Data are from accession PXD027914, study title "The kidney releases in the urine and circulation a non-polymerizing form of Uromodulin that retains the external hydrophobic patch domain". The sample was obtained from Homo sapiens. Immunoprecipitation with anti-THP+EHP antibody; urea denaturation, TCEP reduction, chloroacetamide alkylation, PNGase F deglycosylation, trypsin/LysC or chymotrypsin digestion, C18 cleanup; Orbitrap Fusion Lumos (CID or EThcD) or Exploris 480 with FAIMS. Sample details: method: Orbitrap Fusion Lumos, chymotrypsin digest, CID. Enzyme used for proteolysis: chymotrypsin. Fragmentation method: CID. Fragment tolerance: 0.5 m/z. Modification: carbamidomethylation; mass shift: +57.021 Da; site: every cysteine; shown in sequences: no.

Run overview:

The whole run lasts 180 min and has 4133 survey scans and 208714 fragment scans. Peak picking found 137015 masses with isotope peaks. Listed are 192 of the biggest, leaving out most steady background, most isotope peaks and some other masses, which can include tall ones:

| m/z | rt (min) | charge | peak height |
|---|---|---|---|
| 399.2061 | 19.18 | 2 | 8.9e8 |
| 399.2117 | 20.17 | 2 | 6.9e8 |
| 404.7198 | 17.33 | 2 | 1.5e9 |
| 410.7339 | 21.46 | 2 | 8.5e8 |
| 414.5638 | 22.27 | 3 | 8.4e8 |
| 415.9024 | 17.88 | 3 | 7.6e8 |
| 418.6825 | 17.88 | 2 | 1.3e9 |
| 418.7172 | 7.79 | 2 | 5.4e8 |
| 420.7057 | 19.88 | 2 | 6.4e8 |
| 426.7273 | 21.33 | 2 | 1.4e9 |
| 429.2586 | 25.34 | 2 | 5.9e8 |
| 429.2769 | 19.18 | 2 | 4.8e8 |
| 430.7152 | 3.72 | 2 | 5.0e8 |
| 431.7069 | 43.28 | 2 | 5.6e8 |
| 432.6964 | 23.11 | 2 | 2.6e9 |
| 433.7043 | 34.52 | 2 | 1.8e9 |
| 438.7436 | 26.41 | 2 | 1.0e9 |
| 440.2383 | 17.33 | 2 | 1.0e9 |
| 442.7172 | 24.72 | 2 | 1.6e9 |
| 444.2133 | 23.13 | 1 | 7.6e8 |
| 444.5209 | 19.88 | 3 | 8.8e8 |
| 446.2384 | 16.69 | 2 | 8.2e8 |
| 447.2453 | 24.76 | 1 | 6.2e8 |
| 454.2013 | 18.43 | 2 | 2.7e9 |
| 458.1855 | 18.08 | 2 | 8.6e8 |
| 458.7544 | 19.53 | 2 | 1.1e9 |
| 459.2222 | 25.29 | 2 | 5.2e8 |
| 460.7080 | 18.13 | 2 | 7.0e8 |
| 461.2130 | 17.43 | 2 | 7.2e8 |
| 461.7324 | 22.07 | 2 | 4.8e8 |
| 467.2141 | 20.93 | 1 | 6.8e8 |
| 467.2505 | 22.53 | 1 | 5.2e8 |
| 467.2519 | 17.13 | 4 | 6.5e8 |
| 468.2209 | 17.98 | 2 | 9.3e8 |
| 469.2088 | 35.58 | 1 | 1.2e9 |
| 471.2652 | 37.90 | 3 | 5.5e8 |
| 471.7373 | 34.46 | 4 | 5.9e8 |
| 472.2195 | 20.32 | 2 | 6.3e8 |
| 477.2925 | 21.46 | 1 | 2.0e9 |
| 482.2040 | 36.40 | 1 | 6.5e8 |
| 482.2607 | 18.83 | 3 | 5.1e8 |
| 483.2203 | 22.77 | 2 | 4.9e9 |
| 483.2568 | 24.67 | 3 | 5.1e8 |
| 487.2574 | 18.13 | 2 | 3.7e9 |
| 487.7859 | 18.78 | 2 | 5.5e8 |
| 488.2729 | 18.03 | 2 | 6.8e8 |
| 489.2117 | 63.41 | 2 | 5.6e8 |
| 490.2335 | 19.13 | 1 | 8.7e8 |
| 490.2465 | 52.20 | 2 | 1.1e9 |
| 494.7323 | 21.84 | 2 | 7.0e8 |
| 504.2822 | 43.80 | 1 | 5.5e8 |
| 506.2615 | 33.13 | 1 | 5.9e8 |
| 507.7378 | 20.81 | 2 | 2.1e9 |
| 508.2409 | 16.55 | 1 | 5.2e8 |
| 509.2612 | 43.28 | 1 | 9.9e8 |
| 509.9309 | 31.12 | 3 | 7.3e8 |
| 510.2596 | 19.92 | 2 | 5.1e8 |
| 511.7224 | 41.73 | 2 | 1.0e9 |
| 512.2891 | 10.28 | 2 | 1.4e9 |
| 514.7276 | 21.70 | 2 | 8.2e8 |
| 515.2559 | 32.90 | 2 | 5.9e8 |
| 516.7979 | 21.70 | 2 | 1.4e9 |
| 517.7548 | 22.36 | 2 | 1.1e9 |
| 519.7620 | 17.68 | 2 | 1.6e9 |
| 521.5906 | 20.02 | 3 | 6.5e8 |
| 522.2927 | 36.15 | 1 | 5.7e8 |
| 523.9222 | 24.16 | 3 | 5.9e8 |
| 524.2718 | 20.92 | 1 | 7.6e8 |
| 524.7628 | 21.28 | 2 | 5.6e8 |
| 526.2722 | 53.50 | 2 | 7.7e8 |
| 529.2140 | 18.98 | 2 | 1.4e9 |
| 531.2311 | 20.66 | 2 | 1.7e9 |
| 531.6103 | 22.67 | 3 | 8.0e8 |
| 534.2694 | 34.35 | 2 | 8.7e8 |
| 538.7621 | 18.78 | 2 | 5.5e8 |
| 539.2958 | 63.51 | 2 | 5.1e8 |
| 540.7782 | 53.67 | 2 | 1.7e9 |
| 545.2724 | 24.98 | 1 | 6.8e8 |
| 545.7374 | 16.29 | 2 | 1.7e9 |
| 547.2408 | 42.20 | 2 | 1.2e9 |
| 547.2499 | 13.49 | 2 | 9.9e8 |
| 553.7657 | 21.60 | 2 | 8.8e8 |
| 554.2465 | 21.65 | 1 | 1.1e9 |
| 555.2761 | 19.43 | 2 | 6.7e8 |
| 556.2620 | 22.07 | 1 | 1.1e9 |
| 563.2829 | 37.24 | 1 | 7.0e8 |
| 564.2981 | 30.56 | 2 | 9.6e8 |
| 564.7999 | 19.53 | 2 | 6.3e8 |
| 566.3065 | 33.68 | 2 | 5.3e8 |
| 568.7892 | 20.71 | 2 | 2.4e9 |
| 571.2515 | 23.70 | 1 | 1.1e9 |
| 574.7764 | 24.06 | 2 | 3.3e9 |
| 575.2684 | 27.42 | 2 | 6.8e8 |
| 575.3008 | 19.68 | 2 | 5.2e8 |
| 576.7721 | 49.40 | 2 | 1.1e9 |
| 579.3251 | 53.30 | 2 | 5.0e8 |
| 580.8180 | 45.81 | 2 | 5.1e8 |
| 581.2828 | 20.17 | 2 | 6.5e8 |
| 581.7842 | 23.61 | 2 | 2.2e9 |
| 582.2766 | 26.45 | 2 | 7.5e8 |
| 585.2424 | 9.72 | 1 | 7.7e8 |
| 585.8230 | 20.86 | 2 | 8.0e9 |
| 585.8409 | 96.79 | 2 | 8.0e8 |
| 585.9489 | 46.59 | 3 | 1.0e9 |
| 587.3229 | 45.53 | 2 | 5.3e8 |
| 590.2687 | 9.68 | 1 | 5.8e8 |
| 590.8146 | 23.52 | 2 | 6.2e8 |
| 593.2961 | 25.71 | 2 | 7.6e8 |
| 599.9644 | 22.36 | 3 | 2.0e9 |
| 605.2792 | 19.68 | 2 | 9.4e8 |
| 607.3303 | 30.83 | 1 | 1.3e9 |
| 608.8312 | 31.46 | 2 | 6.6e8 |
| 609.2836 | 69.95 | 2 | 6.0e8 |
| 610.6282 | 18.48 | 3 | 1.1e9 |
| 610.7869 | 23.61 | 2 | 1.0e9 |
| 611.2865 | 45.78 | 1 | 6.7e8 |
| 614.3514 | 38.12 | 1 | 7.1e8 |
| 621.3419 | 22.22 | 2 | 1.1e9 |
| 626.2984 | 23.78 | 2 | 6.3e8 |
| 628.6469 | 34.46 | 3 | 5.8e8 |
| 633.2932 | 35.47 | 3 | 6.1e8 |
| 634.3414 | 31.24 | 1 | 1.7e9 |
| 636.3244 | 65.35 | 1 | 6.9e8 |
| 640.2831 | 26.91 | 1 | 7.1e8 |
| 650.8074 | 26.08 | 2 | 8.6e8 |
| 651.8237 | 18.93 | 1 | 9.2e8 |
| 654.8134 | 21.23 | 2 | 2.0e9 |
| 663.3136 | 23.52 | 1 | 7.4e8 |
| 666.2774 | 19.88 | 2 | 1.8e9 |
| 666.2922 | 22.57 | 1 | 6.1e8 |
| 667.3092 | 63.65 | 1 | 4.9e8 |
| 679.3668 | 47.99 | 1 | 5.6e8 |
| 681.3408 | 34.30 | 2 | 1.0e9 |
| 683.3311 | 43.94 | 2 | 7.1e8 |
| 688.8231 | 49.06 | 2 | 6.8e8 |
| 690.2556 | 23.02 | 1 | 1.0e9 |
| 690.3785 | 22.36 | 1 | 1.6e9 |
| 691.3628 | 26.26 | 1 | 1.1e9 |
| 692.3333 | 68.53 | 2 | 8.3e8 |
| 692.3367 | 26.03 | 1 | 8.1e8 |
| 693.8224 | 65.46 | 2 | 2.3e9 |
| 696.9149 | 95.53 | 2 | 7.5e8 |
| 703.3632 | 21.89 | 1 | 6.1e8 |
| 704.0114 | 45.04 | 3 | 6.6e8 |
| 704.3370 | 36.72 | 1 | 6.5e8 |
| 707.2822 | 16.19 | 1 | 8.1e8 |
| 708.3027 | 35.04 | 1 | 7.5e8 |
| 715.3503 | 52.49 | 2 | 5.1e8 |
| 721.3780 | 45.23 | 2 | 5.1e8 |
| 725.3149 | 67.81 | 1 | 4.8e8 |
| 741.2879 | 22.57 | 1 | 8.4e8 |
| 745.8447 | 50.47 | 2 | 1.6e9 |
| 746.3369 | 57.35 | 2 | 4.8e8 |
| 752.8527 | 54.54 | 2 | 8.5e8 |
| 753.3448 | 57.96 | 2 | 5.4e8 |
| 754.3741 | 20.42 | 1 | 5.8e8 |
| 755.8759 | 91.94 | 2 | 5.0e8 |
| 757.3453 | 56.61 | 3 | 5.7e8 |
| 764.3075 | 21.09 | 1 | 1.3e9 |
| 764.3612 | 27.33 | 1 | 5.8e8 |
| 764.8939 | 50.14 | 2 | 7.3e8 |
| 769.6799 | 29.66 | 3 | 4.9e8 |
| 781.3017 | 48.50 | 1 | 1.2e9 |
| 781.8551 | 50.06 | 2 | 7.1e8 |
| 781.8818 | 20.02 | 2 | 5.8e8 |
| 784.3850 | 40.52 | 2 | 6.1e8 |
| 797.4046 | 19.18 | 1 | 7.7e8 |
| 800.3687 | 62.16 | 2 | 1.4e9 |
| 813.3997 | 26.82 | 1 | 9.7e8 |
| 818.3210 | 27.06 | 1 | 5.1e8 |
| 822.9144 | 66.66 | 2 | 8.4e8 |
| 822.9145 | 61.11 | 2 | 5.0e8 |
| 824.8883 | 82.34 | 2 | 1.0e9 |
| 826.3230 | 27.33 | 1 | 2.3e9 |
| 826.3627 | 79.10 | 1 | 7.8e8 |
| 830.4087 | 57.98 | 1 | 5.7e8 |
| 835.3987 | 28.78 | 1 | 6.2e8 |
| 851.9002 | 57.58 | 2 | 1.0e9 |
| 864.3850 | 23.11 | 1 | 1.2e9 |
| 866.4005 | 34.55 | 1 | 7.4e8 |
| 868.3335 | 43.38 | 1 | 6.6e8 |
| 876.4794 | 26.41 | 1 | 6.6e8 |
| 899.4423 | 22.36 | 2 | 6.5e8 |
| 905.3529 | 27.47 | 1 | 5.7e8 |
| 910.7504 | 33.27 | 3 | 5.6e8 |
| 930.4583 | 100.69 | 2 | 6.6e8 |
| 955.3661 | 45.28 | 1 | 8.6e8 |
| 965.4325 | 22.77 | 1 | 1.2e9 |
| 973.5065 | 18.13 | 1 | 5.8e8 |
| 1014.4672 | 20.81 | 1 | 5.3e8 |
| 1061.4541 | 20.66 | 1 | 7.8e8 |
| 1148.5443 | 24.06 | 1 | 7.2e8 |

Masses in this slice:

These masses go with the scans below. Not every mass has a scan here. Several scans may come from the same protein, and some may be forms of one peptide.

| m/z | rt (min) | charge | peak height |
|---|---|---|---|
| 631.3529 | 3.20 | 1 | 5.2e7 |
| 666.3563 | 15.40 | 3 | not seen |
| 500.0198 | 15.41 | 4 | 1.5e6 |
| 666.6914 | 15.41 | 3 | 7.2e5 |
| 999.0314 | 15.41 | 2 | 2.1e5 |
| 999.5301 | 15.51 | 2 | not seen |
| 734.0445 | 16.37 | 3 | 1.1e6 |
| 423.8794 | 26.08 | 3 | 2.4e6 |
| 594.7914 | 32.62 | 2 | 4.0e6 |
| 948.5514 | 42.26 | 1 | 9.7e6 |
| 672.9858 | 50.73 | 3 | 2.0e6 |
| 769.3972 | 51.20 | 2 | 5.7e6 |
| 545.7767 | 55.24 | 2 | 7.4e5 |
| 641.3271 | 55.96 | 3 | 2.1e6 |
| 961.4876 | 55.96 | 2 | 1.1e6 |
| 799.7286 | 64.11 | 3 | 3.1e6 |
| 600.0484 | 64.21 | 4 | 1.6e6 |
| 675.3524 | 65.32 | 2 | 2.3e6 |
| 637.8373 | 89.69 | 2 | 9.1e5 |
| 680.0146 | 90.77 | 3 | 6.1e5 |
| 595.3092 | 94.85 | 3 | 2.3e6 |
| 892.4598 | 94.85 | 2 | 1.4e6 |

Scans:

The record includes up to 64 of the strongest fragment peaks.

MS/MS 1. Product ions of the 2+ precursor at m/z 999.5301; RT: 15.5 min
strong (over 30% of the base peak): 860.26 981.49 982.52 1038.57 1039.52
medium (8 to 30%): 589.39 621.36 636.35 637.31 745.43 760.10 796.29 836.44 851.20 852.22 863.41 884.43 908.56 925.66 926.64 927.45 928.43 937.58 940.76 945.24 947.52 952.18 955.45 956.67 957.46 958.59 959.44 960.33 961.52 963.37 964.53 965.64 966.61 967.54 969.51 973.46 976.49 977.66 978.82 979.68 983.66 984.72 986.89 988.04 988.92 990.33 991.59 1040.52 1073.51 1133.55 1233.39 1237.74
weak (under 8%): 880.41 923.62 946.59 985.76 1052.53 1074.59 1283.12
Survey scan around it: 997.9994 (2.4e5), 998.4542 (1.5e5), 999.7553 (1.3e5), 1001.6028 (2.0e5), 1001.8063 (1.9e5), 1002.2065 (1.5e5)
Peptide candidates:
* SIKEKETEKSQSSKKPY as its M+1 isotope (confidence 25%)
Source protein: Glucosamine-6-phosphate deaminase 1 (GNPDA1, P46926), if the peptide is right
Fragment ions: y9 at 1052.53, b9 at 1073.51, b15²⁺ at 860.26, y16-H2O²⁺ at 946.59, b8-H2O at 927.45, prec-H2O²⁺ at 990.33, b9 13C at 1074.59

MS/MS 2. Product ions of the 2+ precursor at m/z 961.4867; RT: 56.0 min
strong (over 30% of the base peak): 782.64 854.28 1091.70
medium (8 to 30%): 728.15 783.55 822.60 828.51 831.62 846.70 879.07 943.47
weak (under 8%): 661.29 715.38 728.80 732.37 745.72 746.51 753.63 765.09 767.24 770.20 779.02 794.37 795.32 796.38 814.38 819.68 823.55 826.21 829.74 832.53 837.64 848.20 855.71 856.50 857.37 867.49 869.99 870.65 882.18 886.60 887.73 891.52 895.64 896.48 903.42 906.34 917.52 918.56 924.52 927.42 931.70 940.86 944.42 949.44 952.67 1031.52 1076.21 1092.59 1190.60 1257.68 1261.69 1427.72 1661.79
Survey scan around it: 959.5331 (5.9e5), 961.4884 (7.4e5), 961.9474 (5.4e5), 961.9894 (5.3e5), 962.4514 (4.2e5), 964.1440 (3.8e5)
Peptide candidates:
* KFENAAAGNKPEAVEVTF (confidence 90%)
Source protein: Actin-related protein 2/3 complex subunit 2 (ARPC2, O15144)
Fragment ions: y7 at 794.37, y8 +P at 891.52, y11 +GNK at 1190.60, y12 +A at 1261.69, b6 at 661.29, b7 +A at 732.37, b9 +GN at 903.42, b10 +K at 1031.52, b12 +PE at 1257.68, b14 +AV at 1427.72, b16²⁺ +EV at 828.51, b17²⁺ +T at 879.07, b7-NH3 at 715.38

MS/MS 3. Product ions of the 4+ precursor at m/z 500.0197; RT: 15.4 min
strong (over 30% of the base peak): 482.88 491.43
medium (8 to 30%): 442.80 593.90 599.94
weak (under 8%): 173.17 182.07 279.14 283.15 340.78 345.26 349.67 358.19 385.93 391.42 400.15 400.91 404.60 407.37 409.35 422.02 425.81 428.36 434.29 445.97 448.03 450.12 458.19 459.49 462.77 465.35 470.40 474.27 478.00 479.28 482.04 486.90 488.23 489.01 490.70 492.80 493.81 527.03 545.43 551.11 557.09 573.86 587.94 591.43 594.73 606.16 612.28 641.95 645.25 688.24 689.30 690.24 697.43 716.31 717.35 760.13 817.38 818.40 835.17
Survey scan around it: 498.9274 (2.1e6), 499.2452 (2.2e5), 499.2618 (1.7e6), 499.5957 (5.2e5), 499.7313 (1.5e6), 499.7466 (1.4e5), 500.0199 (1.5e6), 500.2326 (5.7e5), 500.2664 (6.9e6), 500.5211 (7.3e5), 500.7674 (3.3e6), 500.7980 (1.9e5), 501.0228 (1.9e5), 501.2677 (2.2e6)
Peptide candidates:
* SIKEKETEKSQSSKKPY (confidence 99%)
Source protein: Glucosamine-6-phosphate deaminase 1 (GNPDA1, P46926)
Fragment ions: y1 +Y at 182.07, y11²⁺ at 641.95, y15³⁺ at 599.94, y15-H2O³⁺ at 593.90, a2 at 173.17

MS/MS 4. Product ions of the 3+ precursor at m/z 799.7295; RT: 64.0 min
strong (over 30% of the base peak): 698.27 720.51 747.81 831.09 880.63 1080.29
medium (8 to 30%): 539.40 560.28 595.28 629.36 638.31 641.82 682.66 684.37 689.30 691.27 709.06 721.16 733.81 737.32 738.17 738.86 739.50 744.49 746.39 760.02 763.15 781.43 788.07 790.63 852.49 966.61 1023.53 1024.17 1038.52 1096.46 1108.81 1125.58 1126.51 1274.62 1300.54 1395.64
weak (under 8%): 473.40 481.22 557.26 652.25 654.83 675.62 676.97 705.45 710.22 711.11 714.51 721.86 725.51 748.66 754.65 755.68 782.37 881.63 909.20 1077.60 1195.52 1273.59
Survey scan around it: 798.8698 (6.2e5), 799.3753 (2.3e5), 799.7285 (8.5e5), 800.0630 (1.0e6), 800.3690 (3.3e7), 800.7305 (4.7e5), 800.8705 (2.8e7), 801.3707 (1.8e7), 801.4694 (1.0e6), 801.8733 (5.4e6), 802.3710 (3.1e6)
Peptide candidates:
* SHREPPLELKDTDAAVGDNIGY (confidence 99%)
Source protein: Actin-related protein 2/3 complex subunit 2 (ARPC2, O15144)
Fragment ions: y6 at 638.31, y7 +V at 737.32, b13²⁺ at 760.02, b15²⁺ +AA at 831.09, b16²⁺ +V at 880.63, b17²⁺ +G at 909.20, b18²⁺ +D at 966.61, b19²⁺ +N at 1023.53, b20²⁺ +I at 1080.29, b20³⁺ at 720.51, b21²⁺ +G at 1108.81, b21³⁺ at 739.50

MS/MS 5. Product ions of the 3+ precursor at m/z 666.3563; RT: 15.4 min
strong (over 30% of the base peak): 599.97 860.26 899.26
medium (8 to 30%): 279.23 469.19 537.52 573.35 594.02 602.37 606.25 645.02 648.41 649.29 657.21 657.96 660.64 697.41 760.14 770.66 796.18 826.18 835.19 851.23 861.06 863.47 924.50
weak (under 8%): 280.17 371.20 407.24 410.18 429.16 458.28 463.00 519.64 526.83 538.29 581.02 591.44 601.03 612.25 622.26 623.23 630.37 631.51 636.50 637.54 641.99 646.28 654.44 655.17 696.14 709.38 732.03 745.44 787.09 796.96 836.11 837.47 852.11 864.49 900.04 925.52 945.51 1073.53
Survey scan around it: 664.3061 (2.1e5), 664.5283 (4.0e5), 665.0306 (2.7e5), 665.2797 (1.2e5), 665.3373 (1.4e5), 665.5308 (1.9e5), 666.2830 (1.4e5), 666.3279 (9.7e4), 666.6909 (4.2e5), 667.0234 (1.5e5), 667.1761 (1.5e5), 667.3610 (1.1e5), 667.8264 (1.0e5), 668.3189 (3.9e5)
Peptide candidates:
* SIKEKETEKSQSSKKPY (confidence 99%)
Source protein: Glucosamine-6-phosphate deaminase 1 (GNPDA1, P46926)
Fragment ions: y2 +PY at 279.23, y3 +K at 407.24, y5 +SK at 622.26, y6 +S at 709.38, y7 +Q at 837.47, y8 +S at 924.50, y8²⁺ at 463.00, y9²⁺ +K at 526.83, y10²⁺ +E at 591.44, y11²⁺ +T at 641.99, y13²⁺ +KE at 770.66, y14²⁺ +E at 835.19, y15²⁺ +K at 899.26, y15³⁺ at 599.97, b4 at 458.28, b8 at 945.51, b9 +K at 1073.53, b9²⁺ at 537.52, b10²⁺ +S at 581.02, b11²⁺ +Q at 645.02, b13²⁺ +SS at 732.03, b14²⁺ +K at 796.18, b15²⁺ +K at 860.26, b16³⁺ +P at 606.25, b15-H2O²⁺ at 851.23, b6-H2O or y12-H2O²⁺ at 697.41, prec-H2O³⁺ at 660.64, y8 13C at 925.52

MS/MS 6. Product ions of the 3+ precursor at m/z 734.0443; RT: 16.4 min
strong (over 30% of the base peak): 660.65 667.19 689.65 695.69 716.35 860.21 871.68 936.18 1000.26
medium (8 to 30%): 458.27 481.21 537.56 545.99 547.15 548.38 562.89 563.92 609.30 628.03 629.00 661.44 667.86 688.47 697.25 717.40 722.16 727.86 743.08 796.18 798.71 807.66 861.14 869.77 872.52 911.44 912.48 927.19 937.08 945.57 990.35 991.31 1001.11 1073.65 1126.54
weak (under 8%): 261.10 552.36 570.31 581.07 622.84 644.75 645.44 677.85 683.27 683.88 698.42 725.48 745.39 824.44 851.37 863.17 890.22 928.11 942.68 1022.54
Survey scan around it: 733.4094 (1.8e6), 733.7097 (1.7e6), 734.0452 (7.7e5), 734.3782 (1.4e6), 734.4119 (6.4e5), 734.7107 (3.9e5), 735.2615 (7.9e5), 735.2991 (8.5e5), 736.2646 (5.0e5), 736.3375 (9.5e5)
Peptide candidates:
* SIKEKETEKSQSSKKPYSD as its M+1 isotope (confidence 99%)
Source protein: Glucosamine-6-phosphate deaminase 1 (GNPDA1, P46926)
Fragment ions: y4 at 481.21, y5 +K at 609.30, y7 +SK at 824.44, y8 +S at 911.44, y10 +SQ at 1126.54, y10²⁺ at 563.92, y11²⁺ +K at 628.03, y13²⁺ +TE at 743.08, y14²⁺ +E at 807.66, y15²⁺ +K at 871.68, y16²⁺ +E at 936.18, y17²⁺ +K at 1000.26, y17³⁺ at 667.19, b4 at 458.27, b8 at 945.57, b9 +K at 1073.65, b9²⁺ at 537.56, b10²⁺ +S at 581.07, b11²⁺ +Q at 644.75, b12²⁺ +S at 688.47, b14²⁺ +SK at 796.18, b15²⁺ +K at 860.21, b17²⁺ +PY at 990.35, b17³⁺ at 660.65, b18³⁺ +S at 689.65, y9-NH3 at 1022.54, prec-H2O³⁺ at 727.86, y8 13C at 912.48

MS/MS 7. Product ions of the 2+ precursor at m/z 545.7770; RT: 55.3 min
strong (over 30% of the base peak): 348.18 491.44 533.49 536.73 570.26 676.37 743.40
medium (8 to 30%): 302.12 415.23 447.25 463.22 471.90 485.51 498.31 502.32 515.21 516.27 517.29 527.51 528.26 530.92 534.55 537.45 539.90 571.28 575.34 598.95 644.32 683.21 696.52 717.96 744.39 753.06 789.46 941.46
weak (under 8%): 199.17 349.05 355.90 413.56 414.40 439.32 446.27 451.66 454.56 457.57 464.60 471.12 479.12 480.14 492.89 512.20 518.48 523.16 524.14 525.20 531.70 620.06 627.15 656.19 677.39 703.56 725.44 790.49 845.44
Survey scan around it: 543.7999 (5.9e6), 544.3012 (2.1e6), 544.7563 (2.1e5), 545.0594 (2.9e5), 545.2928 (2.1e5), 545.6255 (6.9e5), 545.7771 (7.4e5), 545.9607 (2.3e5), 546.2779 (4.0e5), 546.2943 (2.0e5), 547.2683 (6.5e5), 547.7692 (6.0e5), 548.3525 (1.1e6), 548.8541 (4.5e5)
Peptide candidates:
* DGELTKVPTM (confidence 99%)
Source protein: Glucosamine-6-phosphate deaminase 1 (GNPDA1, P46926)
Fragment ions: y3 +PTM at 348.18, y4 +V at 447.25, y5 +K at 575.34, y6 +T at 676.37, y7 +L at 789.46, b3 +DGE at 302.12, b4 +L at 415.23, b5 +T at 516.27, b6 +K at 644.32, b7 +V at 743.40, b9 +PT at 941.46, b5-H2O at 498.31, b7-H2O at 725.44, prec-H2O²⁺ at 536.73, y6 13C at 677.39, b7 13C at 744.39, y7 13C at 790.49

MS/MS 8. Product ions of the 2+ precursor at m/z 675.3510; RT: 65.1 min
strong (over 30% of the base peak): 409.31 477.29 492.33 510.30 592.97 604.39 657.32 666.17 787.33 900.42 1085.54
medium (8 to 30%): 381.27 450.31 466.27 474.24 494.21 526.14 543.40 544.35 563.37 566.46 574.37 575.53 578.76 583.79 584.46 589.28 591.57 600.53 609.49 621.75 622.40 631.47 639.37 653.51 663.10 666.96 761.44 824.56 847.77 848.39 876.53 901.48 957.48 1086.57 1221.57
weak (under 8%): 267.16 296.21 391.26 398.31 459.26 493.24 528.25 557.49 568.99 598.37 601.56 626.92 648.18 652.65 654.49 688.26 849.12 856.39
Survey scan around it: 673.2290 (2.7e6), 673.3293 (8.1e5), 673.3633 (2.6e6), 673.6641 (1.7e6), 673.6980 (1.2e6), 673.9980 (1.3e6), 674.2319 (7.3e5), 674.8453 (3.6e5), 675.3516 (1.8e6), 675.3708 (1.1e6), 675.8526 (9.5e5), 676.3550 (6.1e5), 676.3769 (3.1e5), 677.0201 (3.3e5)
Peptide candidates:
* KDDDDVVIGKVF (confidence 99%)
Source protein: Actin-related protein 2/3 complex subunit 2 (ARPC2, O15144)
Fragment ions: y4 at 450.31, y5 +I at 563.37, y7 +VV at 761.44, y7²⁺ at 381.27, y8 +D at 876.53, y11 +DDD at 1221.57, b4 at 474.24, b5 +D at 589.28, b6 +V at 688.26, b7 +V at 787.33, b8 +I at 900.42, b9 +G at 957.48, b10 +K at 1085.54, b10²⁺ at 543.40, b11²⁺ +V at 592.97, prec-H2O²⁺ at 666.17, b8 13C at 901.48, b10 13C at 1086.57

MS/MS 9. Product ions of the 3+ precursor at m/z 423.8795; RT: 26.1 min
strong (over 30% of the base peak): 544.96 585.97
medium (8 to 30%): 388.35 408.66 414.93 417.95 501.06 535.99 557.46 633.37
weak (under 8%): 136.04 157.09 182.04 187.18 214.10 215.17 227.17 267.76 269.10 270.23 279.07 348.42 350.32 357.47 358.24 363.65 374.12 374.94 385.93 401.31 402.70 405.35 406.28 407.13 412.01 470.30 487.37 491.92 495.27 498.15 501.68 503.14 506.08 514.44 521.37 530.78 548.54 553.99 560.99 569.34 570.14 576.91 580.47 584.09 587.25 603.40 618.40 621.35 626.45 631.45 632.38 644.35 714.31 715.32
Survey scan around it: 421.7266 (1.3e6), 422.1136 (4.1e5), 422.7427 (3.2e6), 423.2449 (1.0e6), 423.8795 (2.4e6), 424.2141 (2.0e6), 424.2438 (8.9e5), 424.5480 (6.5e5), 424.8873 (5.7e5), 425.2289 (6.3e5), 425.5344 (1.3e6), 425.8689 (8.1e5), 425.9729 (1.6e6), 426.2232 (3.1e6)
Peptide candidates:
* VGLPRDHPESY (confidence 99%)
Source protein: Glucosamine-6-phosphate deaminase 1 (GNPDA1, P46926)
Fragment ions: y1 +Y at 182.04, y2 +S at 269.10, y4 +PE at 495.27, y5 +H at 632.38, y9²⁺ at 557.46, y10²⁺ +G at 585.97, b2 +VG at 157.09, b7²⁺ at 388.35, b10²⁺ +PES at 544.96, b10-H2O²⁺ at 535.99, y8²⁺ or b9²⁺ at 501.06, prec-H2O³⁺ at 417.95

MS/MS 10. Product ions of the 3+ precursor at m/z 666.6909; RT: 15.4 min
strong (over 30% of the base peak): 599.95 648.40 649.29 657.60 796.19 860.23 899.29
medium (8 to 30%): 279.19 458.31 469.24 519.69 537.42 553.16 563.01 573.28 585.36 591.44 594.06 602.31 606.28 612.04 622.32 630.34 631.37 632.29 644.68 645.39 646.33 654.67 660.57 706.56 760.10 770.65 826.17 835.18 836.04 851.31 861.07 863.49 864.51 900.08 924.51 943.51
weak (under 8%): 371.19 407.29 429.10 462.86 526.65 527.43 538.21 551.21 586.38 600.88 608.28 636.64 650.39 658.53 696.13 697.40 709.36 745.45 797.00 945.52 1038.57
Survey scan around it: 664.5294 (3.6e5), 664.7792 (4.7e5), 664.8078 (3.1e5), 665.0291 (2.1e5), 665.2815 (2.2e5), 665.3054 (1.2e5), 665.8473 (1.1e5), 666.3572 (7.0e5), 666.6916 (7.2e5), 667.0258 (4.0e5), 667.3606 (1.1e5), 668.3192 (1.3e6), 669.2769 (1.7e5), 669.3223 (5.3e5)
Peptide candidates:
* SIKEKETEKSQSSKKPY as its M+1 isotope (confidence 99%)
Source protein: Glucosamine-6-phosphate deaminase 1 (GNPDA1, P46926)
Fragment ions: y2 +PY at 279.19, y3 +K at 407.29, y5 +SK at 622.32, y6 +S at 709.36, y8 +SQ at 924.51, y8²⁺ at 462.86, y9²⁺ +K at 526.65, y10²⁺ +E at 591.44, y12²⁺ +ET at 706.56, y13²⁺ +K at 770.65, y14²⁺ +E at 835.18, y15²⁺ +K at 899.29, y15³⁺ at 599.95, b4 at 458.31, b8 at 945.52, b9²⁺ +K at 537.42, b14²⁺ at 796.19, b15²⁺ +K at 860.23, b16³⁺ +P at 606.28, prec-H2O³⁺ at 660.57

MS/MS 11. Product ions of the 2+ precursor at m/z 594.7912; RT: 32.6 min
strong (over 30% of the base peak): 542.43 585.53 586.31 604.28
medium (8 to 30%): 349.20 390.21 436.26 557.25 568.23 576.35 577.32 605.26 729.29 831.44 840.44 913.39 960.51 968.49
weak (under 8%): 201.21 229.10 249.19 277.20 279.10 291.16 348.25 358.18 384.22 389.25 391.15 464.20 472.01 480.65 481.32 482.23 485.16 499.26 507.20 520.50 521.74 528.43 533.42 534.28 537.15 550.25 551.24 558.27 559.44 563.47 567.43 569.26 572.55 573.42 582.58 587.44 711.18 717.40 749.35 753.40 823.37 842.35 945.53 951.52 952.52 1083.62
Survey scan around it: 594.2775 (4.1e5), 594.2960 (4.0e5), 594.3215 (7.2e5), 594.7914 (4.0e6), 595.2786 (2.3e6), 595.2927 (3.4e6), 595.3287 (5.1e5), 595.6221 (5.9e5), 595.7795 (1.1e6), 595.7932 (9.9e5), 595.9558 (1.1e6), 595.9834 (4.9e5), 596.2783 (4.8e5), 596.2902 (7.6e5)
Peptide candidates:
* DLENLPASKDS (confidence 99%)
Source protein: Actin-related protein 2/3 complex subunit 2 (ARPC2, O15144)
Fragment ions: y3 +KDS at 349.20, y4 +S at 436.26, y5 +A at 507.20, y6 +P at 604.28, y7 +L at 717.40, y8 +N at 831.44, y9 +E at 960.51, b2 +DL at 229.10, b3 +E at 358.18, b7 at 753.40, b8 +S at 840.44, b9 +K at 968.49, b10 +D at 1083.62, b10²⁺ at 542.43, b5-NH3 at 568.23, b8-NH3 at 823.37, b9-NH3 at 951.52, a2 at 201.21, a5 at 557.25, prec-H2O²⁺ at 585.53, b5-NH3 13C at 569.26, y6 13C at 605.26, b9-NH3 13C at 952.52

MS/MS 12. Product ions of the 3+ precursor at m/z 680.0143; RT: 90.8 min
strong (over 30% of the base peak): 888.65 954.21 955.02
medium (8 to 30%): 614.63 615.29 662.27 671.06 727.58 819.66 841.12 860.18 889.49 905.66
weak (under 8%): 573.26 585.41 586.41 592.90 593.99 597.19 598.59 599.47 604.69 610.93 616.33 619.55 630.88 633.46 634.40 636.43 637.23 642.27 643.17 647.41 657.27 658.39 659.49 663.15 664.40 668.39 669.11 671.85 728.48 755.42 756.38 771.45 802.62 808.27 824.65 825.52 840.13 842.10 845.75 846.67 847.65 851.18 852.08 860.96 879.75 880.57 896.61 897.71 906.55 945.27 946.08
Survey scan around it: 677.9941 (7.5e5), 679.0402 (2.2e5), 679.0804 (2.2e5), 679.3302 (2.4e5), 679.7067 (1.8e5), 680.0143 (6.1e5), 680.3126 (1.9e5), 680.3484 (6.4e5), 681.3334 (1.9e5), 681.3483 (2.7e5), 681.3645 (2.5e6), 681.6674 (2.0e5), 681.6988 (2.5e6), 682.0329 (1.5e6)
Peptide candidates:
* DLENLPASKDSIVHQAGML (confidence 99%)
Source protein: Actin-related protein 2/3 complex subunit 2 (ARPC2, O15144)
Fragment ions: y14²⁺ at 727.58, y16²⁺ +NL at 841.12, y17²⁺ +E at 905.66, b16²⁺ at 860.18, b17²⁺ +G at 888.65, b18²⁺ +M at 954.21

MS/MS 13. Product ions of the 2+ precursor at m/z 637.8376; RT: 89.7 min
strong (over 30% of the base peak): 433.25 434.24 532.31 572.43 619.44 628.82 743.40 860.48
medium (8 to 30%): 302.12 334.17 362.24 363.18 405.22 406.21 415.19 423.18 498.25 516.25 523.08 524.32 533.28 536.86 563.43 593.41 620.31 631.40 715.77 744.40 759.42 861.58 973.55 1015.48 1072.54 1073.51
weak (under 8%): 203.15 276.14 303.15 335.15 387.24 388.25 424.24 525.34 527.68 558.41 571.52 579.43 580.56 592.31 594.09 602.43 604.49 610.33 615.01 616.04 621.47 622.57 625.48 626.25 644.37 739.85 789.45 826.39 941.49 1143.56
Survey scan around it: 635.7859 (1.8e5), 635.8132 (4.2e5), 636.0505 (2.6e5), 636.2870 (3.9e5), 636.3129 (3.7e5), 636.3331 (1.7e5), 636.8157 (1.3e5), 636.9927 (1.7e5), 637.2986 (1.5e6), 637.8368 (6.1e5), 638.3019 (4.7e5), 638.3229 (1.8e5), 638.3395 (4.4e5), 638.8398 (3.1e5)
Against scan 7, this peptide measures about 184.12 Da heavier. Shared peaks include that scan's b3, b4, b5, b6, b7 and b9. Shifted by that mass: scan 7's y3 to 532.31 (y5 here), y4 to 631.40 (y6 here), y5 to 759.42 (y7 here), y6 to 860.48 (y8 here), y7 to 973.55 (y9 here).
Peptide candidates:
* DGELTKVPTMAL (confidence 99%)
Source protein: Glucosamine-6-phosphate deaminase 1 (GNPDA1, P46926)
Fragment ions: y2 +AL at 203.15, y3 +M at 334.17, y5 +PT at 532.31, y6 +V at 631.40, y7 +K at 759.42, y8 +T at 860.48, y9 +L at 973.55, b3 +DGE at 302.12, b4 +L at 415.19, b5 +T at 516.25, b6 +K at 644.37, b7 +V at 743.40, b9 +PT at 941.49, b10 +M at 1072.54, b10²⁺ at 536.86, b11 +A at 1143.56, b11²⁺ at 572.43, b5-H2O at 498.25, a4 at 387.24, prec-H2O²⁺ at 628.82, y5 13C at 533.28, b7 13C at 744.40, y8 13C at 861.58, b10 13C at 1073.51

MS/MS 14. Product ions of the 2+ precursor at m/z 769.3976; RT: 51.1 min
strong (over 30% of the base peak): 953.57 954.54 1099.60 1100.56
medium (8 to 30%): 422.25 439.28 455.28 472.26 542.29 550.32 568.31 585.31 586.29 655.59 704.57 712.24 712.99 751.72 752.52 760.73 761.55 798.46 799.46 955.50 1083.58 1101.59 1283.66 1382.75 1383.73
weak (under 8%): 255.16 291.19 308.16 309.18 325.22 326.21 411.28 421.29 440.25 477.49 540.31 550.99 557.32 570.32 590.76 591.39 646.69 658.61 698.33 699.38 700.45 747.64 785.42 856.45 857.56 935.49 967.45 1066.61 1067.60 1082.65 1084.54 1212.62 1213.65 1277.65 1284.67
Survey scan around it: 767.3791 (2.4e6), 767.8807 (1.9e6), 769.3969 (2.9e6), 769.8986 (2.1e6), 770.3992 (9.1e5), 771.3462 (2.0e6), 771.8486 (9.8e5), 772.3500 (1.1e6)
Compared with scan 11, this peptide measures about 349.21 Da heavier. Shared peaks include that scan's b10 and b10²⁺. Shifted by that mass: scan 11's y3 to 698.33 (y6 here), y4 to 785.42 (y7 here), y5 to 856.45 (y8 here), y6 to 953.57 (y9 here).
Peptide candidates:
* DLENLPASKDSIVH (confidence 99%)
Source protein: Actin-related protein 2/3 complex subunit 2 (ARPC2, O15144)
Fragment ions: y2 +VH at 255.16, y4 +SI at 455.28, y5 +D at 570.32, y6 +K at 698.33, y7 +S at 785.42, y8 +A at 856.45, y9 +P at 953.57, y9²⁺ at 477.49, y12²⁺ +ENL at 655.59, y13²⁺ +L at 712.24, b4 at 472.26, b5 +L at 585.31, b10 at 1083.58, b10²⁺ at 542.29, b12 +SI at 1283.66, b13 +V at 1382.75, y9-H2O at 935.49, b5-NH3 at 568.31, a5 at 557.32, prec-H2O²⁺ at 760.73, b5 13C at 586.29, y9 13C at 954.54, b10 13C at 1084.54, b12 13C at 1284.67, b13 13C at 1383.73

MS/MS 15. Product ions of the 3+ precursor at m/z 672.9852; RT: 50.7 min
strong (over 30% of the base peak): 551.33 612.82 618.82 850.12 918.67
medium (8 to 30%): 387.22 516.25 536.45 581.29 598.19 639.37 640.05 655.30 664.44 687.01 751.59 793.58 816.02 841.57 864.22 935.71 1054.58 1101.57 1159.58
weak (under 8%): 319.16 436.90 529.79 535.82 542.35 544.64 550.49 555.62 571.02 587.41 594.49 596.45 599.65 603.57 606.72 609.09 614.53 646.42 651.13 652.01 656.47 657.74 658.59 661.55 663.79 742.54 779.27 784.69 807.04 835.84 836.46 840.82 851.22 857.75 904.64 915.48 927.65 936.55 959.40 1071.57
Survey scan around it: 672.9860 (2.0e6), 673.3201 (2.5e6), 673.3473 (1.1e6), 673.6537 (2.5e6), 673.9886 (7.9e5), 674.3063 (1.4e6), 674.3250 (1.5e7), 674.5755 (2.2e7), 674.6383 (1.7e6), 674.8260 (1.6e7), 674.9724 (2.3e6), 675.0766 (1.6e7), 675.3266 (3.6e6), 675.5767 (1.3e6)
Peptide candidates:
* (pyro)-QFQEEGKEGENRAVIHY (confidence 99%)
Source protein: Actin-related protein 2/3 complex subunit 2 (ARPC2, O15144)
Fragment ions: y2 +HY at 319.16, y9²⁺ at 529.79, y10²⁺ +E at 594.49, y11²⁺ +K at 658.59, y12²⁺ +G at 687.01, y13²⁺ +E at 751.59, y14²⁺ +E at 816.02, b3 +(pyro)-QFQ at 387.22, b4 +E at 516.25, b8 at 959.40, b14²⁺ at 793.58, b15²⁺ +I at 850.12, b16²⁺ +H at 918.67, b16³⁺ at 612.82

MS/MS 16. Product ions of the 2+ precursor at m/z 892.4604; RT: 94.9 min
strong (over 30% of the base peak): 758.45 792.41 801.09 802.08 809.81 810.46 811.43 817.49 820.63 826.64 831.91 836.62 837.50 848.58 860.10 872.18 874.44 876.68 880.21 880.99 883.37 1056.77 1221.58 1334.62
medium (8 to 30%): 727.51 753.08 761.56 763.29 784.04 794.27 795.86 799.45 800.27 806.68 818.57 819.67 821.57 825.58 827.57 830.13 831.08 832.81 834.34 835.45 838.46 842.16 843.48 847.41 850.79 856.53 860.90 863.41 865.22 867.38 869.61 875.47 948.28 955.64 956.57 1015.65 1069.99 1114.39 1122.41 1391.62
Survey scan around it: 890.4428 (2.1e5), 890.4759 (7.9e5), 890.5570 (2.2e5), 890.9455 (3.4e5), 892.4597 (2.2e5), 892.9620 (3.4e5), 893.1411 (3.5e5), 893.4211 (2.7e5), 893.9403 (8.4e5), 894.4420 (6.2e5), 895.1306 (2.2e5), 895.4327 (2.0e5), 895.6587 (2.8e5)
Against scan 8, this peptide measures about 434.22 Da heavier. Recurring here: scan 8's y7, y8 and y11. Moved by the same mass: scan 8's b6 to 1122.41 (b10 here), b8 to 1334.62 (b12 here), b9 to 1391.62 (b13 here).
Peptide candidates:
* STVFKDDDDVVIGKVF (confidence 98%)
Source protein: Actin-related protein 2/3 complex subunit 2 (ARPC2, O15144)
Fragment ions: y7 at 761.56, y8 +D at 876.68, y11 +DDD at 1221.58, b10 at 1122.41, b12 +VI at 1334.62, b13 +G at 1391.62, prec-H2O²⁺ at 883.37

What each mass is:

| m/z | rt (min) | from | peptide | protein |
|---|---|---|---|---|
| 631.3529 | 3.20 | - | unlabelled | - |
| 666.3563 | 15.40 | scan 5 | SIKEKETEKSQSSKKPY | GNPDA1 |
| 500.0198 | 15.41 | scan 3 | SIKEKETEKSQSSKKPY | GNPDA1 |
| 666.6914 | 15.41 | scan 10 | SIKEKETEKSQSSKKPY as its M+1 isotope | GNPDA1 |
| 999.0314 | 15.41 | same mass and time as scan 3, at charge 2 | SIKEKETEKSQSSKKPY | GNPDA1 |
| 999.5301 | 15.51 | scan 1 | SIKEKETEKSQSSKKPY as its M+1 isotope (only a guess) | GNPDA1, if the peptide is right |
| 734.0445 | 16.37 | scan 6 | SIKEKETEKSQSSKKPYSD as its M+1 isotope | GNPDA1 |
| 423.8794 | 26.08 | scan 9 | VGLPRDHPESY | GNPDA1 |
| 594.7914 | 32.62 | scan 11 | DLENLPASKDS | ARPC2 |
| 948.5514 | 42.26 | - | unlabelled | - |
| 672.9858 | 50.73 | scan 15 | (pyro)-QFQEEGKEGENRAVIHY | ARPC2 |
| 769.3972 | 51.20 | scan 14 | DLENLPASKDSIVH | ARPC2 |
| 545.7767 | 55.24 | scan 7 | DGELTKVPTM | GNPDA1 |
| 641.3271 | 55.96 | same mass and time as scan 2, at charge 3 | KFENAAAGNKPEAVEVTF | ARPC2 |
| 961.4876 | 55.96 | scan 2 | KFENAAAGNKPEAVEVTF | ARPC2 |
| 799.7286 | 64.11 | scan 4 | SHREPPLELKDTDAAVGDNIGY | ARPC2 |
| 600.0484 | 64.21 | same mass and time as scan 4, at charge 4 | SHREPPLELKDTDAAVGDNIGY | ARPC2 |
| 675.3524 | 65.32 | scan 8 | KDDDDVVIGKVF | ARPC2 |
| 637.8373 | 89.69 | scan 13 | DGELTKVPTMAL | GNPDA1 |
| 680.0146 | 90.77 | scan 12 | DLENLPASKDSIVHQAGML | ARPC2 |
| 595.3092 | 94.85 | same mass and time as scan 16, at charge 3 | STVFKDDDDVVIGKVF | ARPC2 |
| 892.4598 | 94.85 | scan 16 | STVFKDDDDVVIGKVF | ARPC2 |

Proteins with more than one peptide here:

- Scans 2, 4, 8, 11, 12, 14, 15 and 16: 8 peptides of Actin-related protein 2/3 complex subunit 2 (ARPC2, O15144). These scans cover residues 18-35, 98-116, 130-146, 166-181 and 201-222 of its 300 residues.
- Scans 3, 5, 6, 7, 9, 10 and 13: 5 peptides of Glucosamine-6-phosphate deaminase 1 (GNPDA1, P46926). These scans cover residues 75-85, 175-186 and 271-289 of its 289 residues. Scan 1 may belong here too.